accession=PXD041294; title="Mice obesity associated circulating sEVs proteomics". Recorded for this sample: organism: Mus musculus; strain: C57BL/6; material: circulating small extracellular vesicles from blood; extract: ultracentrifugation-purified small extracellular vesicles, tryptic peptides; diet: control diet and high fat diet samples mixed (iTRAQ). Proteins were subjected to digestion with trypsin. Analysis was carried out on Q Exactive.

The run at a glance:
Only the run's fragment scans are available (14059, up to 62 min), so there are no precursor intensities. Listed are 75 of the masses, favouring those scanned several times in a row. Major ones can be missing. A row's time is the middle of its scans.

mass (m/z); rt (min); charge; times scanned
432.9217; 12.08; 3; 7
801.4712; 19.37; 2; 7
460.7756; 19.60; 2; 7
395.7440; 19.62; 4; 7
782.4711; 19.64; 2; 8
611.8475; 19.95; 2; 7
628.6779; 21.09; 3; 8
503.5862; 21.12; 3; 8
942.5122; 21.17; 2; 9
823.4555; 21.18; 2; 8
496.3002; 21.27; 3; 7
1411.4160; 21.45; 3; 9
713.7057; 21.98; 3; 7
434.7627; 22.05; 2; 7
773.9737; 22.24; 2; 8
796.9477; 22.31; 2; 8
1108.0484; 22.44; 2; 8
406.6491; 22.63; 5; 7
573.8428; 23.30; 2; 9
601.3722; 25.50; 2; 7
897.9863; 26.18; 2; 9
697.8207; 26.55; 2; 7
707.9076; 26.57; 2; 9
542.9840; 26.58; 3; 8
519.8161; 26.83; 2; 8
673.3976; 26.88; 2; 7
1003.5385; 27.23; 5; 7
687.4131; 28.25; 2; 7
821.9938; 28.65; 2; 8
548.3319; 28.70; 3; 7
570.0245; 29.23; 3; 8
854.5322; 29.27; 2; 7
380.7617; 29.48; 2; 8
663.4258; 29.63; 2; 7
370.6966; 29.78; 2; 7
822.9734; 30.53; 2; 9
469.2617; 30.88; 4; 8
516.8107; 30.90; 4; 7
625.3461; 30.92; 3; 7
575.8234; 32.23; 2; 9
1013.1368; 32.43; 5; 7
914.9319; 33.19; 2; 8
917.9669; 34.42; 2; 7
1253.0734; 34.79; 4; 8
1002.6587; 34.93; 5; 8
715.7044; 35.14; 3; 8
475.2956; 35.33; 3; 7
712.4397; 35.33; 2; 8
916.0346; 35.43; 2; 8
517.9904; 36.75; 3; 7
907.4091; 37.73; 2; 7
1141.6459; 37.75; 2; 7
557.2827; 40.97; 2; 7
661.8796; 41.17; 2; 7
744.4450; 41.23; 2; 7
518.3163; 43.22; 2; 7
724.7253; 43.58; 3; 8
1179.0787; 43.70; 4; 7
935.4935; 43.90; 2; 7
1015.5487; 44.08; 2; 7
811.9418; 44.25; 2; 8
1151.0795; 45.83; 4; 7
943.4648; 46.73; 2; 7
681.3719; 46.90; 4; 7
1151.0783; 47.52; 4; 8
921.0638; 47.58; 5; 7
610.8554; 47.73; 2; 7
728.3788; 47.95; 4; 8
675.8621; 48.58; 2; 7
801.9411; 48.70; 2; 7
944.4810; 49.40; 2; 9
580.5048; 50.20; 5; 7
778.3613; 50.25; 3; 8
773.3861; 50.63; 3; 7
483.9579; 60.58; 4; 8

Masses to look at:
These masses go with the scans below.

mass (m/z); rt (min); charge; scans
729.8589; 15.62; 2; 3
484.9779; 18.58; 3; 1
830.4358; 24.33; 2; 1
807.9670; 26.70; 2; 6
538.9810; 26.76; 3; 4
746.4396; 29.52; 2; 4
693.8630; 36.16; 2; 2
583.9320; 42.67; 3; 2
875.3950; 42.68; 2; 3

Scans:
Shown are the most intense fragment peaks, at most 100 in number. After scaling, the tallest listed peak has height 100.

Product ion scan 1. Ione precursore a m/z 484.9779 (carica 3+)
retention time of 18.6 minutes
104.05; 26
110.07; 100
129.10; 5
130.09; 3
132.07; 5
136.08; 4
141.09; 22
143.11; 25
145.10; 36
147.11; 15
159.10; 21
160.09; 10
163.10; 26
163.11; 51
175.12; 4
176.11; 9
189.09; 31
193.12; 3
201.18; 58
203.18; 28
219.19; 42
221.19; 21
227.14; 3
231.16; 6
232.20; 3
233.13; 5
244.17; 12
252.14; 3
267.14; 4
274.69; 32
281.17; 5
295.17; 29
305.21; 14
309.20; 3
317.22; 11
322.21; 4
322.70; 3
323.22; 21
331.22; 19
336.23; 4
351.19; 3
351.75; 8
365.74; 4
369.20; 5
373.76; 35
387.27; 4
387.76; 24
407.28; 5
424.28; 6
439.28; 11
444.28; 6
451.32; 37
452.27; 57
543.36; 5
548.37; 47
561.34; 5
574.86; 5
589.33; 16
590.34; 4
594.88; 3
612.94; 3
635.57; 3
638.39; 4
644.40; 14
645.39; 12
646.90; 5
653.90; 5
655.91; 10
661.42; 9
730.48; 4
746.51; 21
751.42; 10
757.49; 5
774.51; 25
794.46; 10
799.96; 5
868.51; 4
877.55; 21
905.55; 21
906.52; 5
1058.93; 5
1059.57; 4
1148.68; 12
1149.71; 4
Best candidate: [iTRAQ8plex]-RVTIMPK[iTRAQ8plex]
Chance of being right: 55%
Fragment ions: M immonium = 104.05, b1++ = 231.16, y2++ = 274.69, intact tag = 305.21, b3-H2O++ = 322.21, b3-NH3++ = 322.70, b3++ = 331.22, b4++ = 387.76, y1 = 451.32, b2-NH3 = 543.36, y2 = 548.37, b3-NH3 = 644.40, b3 = 661.42, a4 = 746.51, b4-NH3 = 757.49, b4 = 774.51, a5 = 877.55, b5 = 905.55

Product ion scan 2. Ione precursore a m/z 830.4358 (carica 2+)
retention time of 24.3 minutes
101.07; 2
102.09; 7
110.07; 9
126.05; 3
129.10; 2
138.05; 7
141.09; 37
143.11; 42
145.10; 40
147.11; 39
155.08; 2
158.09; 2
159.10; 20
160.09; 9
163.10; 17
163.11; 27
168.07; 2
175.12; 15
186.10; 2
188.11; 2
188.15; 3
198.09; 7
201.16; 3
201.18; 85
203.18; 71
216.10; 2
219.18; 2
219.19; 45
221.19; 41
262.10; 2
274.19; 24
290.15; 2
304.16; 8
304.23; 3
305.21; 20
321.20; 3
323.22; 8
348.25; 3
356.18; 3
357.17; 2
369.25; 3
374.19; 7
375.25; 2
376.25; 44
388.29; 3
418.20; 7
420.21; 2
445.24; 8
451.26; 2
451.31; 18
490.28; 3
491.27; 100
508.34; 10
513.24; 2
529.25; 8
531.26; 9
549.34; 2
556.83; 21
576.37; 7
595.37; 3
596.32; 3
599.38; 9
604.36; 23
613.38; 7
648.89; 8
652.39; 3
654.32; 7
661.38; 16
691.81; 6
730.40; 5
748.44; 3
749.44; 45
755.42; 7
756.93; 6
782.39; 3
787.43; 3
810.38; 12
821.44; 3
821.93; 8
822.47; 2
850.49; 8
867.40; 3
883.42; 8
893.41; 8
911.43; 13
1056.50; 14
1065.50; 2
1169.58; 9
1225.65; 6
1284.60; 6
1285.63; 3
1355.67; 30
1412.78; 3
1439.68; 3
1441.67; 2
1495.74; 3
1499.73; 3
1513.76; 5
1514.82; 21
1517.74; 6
Best candidate: [+304.2054]-ADIGC[+45.9877]TPGSGK[+304.2054]
Chance of being right: 90%
Fragment ions: intact tag = 305.21, a1 = 348.25, b1 = 376.25, y1 = 451.31, b2 = 491.27, y2 = 508.34, a3 = 576.37, y3 = 595.37, b3 = 604.36, y4 = 652.39, b4 = 661.38, y5 = 749.44, b5 = 810.38, precursor-H2O++ = 821.44, precursor-NH3++ = 821.93, y6 = 850.49, a6 = 883.42, b6-H2O = 893.41, b6 = 911.43, y8 = 1056.50, b8 = 1065.50, y9 = 1169.58, y10 = 1284.60

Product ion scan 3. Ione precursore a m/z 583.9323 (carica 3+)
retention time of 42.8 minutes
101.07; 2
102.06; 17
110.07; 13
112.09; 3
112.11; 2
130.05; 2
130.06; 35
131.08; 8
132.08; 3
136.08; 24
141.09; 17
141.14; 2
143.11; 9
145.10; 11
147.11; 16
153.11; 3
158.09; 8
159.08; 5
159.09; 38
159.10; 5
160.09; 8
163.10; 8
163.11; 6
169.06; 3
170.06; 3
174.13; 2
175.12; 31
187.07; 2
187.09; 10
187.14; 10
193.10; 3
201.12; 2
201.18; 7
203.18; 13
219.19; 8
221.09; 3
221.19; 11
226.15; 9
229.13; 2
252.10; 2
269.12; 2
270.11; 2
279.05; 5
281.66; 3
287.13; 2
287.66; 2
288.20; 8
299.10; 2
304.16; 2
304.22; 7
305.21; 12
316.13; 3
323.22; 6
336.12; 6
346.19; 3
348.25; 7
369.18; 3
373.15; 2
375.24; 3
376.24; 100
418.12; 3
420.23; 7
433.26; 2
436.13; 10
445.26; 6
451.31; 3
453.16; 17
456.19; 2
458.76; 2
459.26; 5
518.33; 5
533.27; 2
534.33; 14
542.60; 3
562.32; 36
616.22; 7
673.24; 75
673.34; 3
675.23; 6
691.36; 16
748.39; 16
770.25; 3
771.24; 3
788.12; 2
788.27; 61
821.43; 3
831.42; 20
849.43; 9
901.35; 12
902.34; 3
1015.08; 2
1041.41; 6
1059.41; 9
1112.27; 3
Best candidate: [+304.2054]-AWEGTLDGYC[+45.9877]ER
Chance of being right: 90%
Fragment ions: E immonium = 102.06, R-NH3 immonium = 112.09, int GT-CO = 131.08, Y immonium = 136.08, y1-NH3 = 158.09, int GT = 159.08, W immonium = 159.09, int EG-H2O = 169.06, y1 = 175.12, int EG = 187.07, int GY-CO = 193.10, int GY = 221.09, int C[+45.9877]E = 279.05, y2-NH3 = 287.13, y2 = 304.16, intact tag = 305.21, int WE = 316.13, int DGY = 336.12, a1 = 348.25, int WEG = 373.15, b1 = 376.24, y3-NH3 = 436.13, y3 = 453.16, a2 = 534.33, b2 = 562.32, y4 = 616.22, y5 = 673.24, b3-H2O = 673.34, b3 = 691.36, b4 = 748.39, y6-H2O = 770.25, y6-NH3 = 771.24, y6 = 788.27, b5-H2O = 831.42, b5 = 849.43, y7 = 901.35, y9-H2O = 1041.41, y9 = 1059.41

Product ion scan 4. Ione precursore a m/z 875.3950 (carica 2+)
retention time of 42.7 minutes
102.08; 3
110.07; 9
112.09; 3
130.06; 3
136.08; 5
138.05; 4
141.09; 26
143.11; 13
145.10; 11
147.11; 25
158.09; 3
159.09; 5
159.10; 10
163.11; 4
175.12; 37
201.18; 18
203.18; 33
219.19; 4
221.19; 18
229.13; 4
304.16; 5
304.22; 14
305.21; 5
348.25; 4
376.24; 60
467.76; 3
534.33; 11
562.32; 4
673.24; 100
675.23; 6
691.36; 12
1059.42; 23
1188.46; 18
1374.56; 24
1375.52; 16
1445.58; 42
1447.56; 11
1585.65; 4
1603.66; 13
The same neutral mass as scan 3, in a different charge state and at about the same time. The peaks in common include scan 3's b1, b3, y1, y2, y5 and y9.
Best candidate: [+304.2054]-AWEGTLDGYC[+45.9877]ER
Chance of being right: 90%
Fragment ions: R-NH3 immonium = 112.09, Y immonium = 136.08, y1-NH3 = 158.09, W immonium = 159.09, y1 = 175.12, y2 = 304.16, a1 = 348.25, b1 = 376.24, a2 = 534.33, y5 = 673.24, b3 = 691.36, y9 = 1059.42, y10 = 1188.46, y11 = 1374.56

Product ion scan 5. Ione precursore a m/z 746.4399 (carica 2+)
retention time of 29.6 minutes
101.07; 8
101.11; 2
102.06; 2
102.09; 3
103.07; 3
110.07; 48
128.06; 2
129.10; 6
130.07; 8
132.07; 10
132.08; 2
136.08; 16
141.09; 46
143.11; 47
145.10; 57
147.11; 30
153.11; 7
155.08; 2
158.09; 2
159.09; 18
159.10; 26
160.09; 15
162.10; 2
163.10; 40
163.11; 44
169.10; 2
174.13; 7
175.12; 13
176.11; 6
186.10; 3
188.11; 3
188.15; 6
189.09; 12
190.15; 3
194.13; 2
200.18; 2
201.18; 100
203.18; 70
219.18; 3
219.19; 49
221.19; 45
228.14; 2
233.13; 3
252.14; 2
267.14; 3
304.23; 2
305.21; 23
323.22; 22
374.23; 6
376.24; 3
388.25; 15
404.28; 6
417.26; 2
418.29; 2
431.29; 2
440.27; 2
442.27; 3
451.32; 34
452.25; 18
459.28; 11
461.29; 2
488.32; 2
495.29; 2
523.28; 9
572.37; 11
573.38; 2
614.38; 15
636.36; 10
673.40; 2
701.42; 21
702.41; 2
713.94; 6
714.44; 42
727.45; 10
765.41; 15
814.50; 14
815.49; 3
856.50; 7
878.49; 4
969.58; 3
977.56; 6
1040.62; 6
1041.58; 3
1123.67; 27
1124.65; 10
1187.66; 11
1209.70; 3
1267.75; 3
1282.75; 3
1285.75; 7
Best candidate: [iTRAQ8plex]-M[Oxidation]ALEIYK[iTRAQ8plex]
Chance of being right: 90%
Fragment ions: E immonium = 102.06, Y immonium = 136.08, intact tag = 305.21, y1 = 451.32, b1 = 452.25, b2-CH4SO = 459.28, a2 = 495.29, b2 = 523.28, b3-CH4SO = 572.37, y2 = 614.38, b3 = 636.36, precursor-CH4SO++ = 714.44, y3 = 727.45, b4 = 765.41, b5-CH4SO = 814.50, y4 = 856.50, b5 = 878.49, y5 = 969.58, b6-CH4SO = 977.56, y6 = 1040.62

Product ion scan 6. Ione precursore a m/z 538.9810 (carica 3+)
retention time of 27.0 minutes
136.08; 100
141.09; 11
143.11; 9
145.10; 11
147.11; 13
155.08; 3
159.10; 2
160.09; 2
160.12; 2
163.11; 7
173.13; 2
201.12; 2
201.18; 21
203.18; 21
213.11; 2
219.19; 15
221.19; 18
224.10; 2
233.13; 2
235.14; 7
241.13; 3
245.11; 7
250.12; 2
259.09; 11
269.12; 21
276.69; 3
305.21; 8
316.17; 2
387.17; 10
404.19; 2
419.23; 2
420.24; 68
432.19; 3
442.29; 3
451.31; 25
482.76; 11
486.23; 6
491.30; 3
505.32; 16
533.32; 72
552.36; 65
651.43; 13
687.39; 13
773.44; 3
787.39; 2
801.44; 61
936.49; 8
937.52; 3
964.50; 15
Best candidate: [iTRAQ8plex]-DLPGNYVTK[iTRAQ8plex]
Chance of being right: 99%
Fragment ions: Y immonium = 136.08, int PG = 155.08, int VT = 201.12, int PGN = 269.12, y2++ = 276.69, intact tag = 305.21, b1 = 420.24, y1 = 451.31, a2 = 505.32, b2 = 533.32, y2 = 552.36, y3 = 651.43, b4 = 687.39, a5 = 773.44, b5 = 801.44, b6 = 964.50

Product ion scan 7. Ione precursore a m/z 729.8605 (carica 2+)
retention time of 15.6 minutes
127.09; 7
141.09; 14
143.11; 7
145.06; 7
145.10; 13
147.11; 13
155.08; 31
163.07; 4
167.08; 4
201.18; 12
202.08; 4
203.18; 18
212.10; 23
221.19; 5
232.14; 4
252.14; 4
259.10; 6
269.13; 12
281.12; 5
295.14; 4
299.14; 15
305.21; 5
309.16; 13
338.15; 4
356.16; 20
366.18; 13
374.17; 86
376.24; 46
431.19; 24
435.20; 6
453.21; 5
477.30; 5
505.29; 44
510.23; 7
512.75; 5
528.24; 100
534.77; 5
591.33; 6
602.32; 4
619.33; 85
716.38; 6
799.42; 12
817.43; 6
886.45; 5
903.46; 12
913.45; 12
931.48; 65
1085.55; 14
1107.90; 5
Best candidate: [iTRAQ8plex]-AENPTNPGPGGSG
Chance of being right: 99%
Fragment ions: int PG-CO = 127.09, y2-H2O = 145.06, int PG = 155.08, y2 = 163.07, y3-H2O = 202.08, int NP = 212.10, int PGP = 252.14, y4-H2O = 259.10, int NPG = 269.13, int PGGS = 299.14, int PGPG = 309.16, y5-H2O = 356.16, int NPGP = 366.18, y5 = 374.17, b1 = 376.24, y6 = 431.19, int PGPGGS = 453.21, a2 = 477.30, b2 = 505.29, y7-H2O = 510.23, y7 = 528.24, a3 = 591.33, b3-NH3 = 602.32, b3 = 619.33, b4 = 716.38, b5-H2O = 799.42, b5 = 817.43, b6-H2O = 913.45, b6 = 931.48, b8 = 1085.55

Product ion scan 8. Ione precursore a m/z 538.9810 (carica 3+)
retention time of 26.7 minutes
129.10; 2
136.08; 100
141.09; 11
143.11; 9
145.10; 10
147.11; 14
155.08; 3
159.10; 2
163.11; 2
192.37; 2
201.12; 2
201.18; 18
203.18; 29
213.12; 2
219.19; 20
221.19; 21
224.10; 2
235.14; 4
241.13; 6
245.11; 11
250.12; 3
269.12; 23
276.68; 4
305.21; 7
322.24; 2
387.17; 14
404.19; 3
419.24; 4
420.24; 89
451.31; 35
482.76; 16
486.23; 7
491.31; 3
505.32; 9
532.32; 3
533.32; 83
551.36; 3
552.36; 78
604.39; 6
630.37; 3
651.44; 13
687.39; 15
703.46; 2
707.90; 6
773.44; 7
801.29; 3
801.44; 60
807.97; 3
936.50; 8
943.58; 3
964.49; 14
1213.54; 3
Same precursor as scan 6 and at about the same time. Shared peaks include scan 6's b2, b4, b5, b6, y1, y2, y2++ and y3.
Best candidate: [iTRAQ8plex]-DLPGNYVTK[iTRAQ8plex]
Chance of being right: 99%
Fragment ions: Y immonium = 136.08, int PG = 155.08, int VT = 201.12, int PGN = 269.12, y2++ = 276.68, intact tag = 305.21, b1 = 420.24, y1 = 451.31, a2 = 505.32, b2 = 533.32, y2 = 552.36, b3 = 630.37, y3 = 651.44, b4 = 687.39, a5 = 773.44, b5 = 801.44, precursor++ = 807.97, a6 = 936.50, b6 = 964.49

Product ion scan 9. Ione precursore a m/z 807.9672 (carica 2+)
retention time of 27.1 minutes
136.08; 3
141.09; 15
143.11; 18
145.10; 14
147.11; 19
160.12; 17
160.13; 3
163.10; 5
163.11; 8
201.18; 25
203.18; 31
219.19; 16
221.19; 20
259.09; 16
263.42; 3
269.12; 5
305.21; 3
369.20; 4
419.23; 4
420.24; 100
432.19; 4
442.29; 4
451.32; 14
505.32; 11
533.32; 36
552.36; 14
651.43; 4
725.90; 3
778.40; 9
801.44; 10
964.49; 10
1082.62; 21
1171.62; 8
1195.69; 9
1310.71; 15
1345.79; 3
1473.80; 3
Same neutral mass as scan 6, in a different charge state and at about the same time. The peaks in common include scan 6's b1, b2, b5, b6, y1, y2 and y3.
Best candidate: [iTRAQ8plex]-DLPGNYVTK[iTRAQ8plex]
Chance of being right: 99%
Fragment ions: Y immonium = 136.08, int PGN = 269.12, intact tag = 305.21, b1 = 420.24, int PGNY = 432.19, y1 = 451.32, a2 = 505.32, b2 = 533.32, y2 = 552.36, y3 = 651.43, b5 = 801.44, b6 = 964.49, y7 = 1082.62, y8 = 1195.69

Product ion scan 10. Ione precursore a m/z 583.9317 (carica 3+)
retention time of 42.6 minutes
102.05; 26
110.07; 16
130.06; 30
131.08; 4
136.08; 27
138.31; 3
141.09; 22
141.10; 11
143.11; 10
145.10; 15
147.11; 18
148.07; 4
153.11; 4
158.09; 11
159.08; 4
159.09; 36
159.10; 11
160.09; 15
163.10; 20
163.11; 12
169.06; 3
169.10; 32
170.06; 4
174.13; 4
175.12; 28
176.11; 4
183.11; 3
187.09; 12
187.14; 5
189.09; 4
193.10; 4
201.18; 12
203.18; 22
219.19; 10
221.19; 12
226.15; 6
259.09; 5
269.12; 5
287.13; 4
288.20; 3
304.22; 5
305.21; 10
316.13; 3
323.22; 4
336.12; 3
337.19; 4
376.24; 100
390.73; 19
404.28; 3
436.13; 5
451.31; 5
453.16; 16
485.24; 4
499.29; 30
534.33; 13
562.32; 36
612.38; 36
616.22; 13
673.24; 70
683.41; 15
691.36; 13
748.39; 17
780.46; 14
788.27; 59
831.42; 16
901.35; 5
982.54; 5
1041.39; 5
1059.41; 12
Same precursor as scan 3 and at about the same time. The peaks in common include scan 3's b4, y1, y3, y4, y5, y6, y7 and y9.
Best candidate: [+304.2054]-AWEGTLDGYC[+45.9877]ER
Chance of being right: 90%
Fragment ions: E immonium = 102.05, int GT-CO = 131.08, Y immonium = 136.08, y1-NH3 = 158.09, int GT = 159.08, W immonium = 159.09, y1 = 175.12, y2-NH3 = 287.13, intact tag = 305.21, int WE = 316.13, b1 = 376.24, y3-NH3 = 436.13, y3 = 453.16, a2 = 534.33, b2 = 562.32, y4 = 616.22, y5 = 673.24, b3 = 691.36, b4 = 748.39, y6 = 788.27, b5-H2O = 831.42, y7 = 901.35, y9-H2O = 1041.39, y9 = 1059.41

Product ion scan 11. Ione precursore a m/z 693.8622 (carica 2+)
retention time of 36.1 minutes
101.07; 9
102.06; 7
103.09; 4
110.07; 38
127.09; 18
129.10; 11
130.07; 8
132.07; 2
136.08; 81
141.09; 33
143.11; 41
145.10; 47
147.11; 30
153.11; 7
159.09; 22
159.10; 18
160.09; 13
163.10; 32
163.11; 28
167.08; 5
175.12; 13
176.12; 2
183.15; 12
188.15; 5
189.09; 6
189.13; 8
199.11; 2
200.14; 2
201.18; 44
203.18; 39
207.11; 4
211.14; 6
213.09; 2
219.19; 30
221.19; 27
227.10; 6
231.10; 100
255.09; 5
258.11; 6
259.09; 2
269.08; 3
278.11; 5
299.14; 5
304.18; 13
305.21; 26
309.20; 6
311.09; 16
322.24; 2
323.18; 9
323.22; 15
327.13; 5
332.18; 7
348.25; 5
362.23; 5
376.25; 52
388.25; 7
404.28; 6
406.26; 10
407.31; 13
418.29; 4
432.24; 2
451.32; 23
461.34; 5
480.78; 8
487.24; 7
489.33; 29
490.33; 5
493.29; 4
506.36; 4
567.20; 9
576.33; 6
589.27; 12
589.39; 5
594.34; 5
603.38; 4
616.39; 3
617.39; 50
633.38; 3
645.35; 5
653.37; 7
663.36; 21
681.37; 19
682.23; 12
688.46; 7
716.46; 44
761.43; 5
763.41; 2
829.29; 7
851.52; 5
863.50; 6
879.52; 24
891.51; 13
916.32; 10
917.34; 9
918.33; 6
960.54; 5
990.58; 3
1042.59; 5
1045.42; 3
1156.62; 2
Best candidate: [iTRAQ8plex]-AIQVYYNPD
Chance of being right: 99%
Fragment ions: Q immonium = 101.07, Y immonium = 136.08, y2-H2O = 213.09, y2 = 231.10, intact tag = 305.21, y3-H2O = 327.13, a1 = 348.25, b1 = 376.25, a2 = 461.34, b2 = 489.33, a3 = 589.39, b3 = 617.39, a4 = 688.46, b4 = 716.46, a5 = 851.52, b5 = 879.52, b6 = 1042.59, b7 = 1156.62

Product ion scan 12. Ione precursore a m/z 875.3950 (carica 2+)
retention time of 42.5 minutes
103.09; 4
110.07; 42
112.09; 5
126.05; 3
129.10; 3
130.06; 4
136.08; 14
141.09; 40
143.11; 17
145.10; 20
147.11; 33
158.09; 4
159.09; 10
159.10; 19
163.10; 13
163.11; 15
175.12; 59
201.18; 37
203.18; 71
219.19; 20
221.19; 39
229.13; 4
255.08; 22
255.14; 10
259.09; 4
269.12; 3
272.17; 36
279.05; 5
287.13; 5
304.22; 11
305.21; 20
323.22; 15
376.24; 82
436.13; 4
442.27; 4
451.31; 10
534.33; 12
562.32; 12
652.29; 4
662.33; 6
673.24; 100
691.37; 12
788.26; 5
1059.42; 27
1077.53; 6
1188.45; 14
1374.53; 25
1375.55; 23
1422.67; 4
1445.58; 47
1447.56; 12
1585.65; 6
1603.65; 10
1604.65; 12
Same precursor as scan 4 and at about the same time. The peaks in common include scan 4's b1, b3, y1, y5, y9, y10 and y11.
Best candidate: [+304.2054]-AWEGTLDGYC[+45.9877]ER
Chance of being right: 90%
Fragment ions: R-NH3 immonium = 112.09, Y immonium = 136.08, y1-NH3 = 158.09, W immonium = 159.09, y1 = 175.12, y2-NH3 = 287.13, b1 = 376.24, y3-NH3 = 436.13, a2 = 534.33, b2 = 562.32, y5 = 673.24, b3 = 691.37, y6 = 788.26, y9 = 1059.42, b7 = 1077.53, y10 = 1188.45, y11 = 1374.53

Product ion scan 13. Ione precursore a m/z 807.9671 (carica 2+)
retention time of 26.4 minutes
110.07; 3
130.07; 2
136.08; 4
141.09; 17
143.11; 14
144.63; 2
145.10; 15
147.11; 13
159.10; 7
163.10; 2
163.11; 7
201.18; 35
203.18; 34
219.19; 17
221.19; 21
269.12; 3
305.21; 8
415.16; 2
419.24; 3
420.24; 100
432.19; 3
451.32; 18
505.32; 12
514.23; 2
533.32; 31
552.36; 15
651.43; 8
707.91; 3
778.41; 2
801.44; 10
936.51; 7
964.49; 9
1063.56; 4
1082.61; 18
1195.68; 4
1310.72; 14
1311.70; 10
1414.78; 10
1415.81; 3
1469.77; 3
The same precursor as scan 9. Shared peaks include scan 9's b2, b5, b6, y1, y2, y3, y7 and y8.
Best candidate: [iTRAQ8plex]-DLPGNYVTK[iTRAQ8plex]
Chance of being right: 99%
Fragment ions: Y immonium = 136.08, int PGN = 269.12, intact tag = 305.21, b1 = 420.24, int PGNY = 432.19, y1 = 451.32, a2 = 505.32, b2 = 533.32, y2 = 552.36, y3 = 651.43, b5 = 801.44, a6 = 936.51, b6 = 964.49, b7 = 1063.56, y7 = 1082.61, y8 = 1195.68

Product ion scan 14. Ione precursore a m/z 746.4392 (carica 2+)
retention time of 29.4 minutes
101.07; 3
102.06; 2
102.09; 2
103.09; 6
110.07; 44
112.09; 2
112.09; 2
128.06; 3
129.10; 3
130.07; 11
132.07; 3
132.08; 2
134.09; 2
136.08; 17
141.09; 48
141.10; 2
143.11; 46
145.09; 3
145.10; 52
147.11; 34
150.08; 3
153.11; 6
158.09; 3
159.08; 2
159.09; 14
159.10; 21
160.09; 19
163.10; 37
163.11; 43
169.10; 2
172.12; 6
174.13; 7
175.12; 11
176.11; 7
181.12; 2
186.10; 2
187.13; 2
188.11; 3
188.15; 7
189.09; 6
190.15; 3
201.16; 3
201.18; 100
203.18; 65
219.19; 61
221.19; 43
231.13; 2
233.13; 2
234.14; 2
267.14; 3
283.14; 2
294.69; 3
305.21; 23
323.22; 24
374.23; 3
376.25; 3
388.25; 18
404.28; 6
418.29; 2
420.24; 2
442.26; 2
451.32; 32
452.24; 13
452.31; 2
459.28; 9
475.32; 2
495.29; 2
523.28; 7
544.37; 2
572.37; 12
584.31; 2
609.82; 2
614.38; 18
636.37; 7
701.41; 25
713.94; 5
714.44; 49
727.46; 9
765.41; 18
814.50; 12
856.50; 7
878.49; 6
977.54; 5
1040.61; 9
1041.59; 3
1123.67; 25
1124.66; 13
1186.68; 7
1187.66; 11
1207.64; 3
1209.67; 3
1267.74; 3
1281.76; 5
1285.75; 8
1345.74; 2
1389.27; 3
Same precursor as scan 5 and at about the same time. Recurring here: that scan's b2, b3, b4, b5, y1, y2, y3 and y4.
Best candidate: [iTRAQ8plex]-M[Oxidation]ALEIYK[iTRAQ8plex]
Chance of being right: 90%
Fragment ions: E immonium = 102.06, Y immonium = 136.08, intact tag = 305.21, y4-NH3++ = 420.24, y1 = 451.32, b1 = 452.24, b2-CH4SO = 459.28, a2 = 495.29, b2 = 523.28, b3-CH4SO = 572.37, y2 = 614.38, b3 = 636.37, b4-CH4SO = 701.41, precursor-CH4SO++ = 714.44, y3 = 727.46, b4 = 765.41, b5-CH4SO = 814.50, y4 = 856.50, b5 = 878.49

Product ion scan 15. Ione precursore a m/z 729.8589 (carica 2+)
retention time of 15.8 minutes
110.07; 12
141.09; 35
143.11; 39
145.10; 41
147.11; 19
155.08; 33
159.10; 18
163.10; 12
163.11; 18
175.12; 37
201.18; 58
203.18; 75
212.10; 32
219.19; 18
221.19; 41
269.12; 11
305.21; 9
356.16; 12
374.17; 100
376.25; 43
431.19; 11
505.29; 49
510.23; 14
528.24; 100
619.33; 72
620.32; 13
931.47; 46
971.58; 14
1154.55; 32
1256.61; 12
The same precursor as scan 7 and at about the same time. Recurring here: scan 7's b1, b2, b3, b6, y5, y6 and y7.
Best candidate: [iTRAQ8plex]-AENPTNPGPGGSG
Chance of being right: 99%
Fragment ions: int PG = 155.08, int NP = 212.10, int NPG = 269.12, intact tag = 305.21, y5-H2O = 356.16, y5 = 374.17, b1 = 376.25, y6 = 431.19, b2 = 505.29, y7-H2O = 510.23, y7 = 528.24, b3 = 619.33, b6 = 931.47

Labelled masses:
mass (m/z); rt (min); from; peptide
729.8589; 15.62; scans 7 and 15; [iTRAQ8plex]-AENPTNPGPGGSG
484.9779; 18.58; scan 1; [iTRAQ8plex]-RVTIMPK[iTRAQ8plex] (uncertain)
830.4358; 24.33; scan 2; [+304.2054]-ADIGC[+45.9877]TPGSGK[+304.2054]
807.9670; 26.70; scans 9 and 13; [iTRAQ8plex]-DLPGNYVTK[iTRAQ8plex]
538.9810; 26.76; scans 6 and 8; [iTRAQ8plex]-DLPGNYVTK[iTRAQ8plex]
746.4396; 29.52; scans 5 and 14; [iTRAQ8plex]-M[Oxidation]ALEIYK[iTRAQ8plex]
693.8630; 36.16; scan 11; [iTRAQ8plex]-AIQVYYNPD
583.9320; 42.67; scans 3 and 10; [+304.2054]-AWEGTLDGYC[+45.9877]ER
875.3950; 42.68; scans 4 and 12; [+304.2054]-AWEGTLDGYC[+45.9877]ER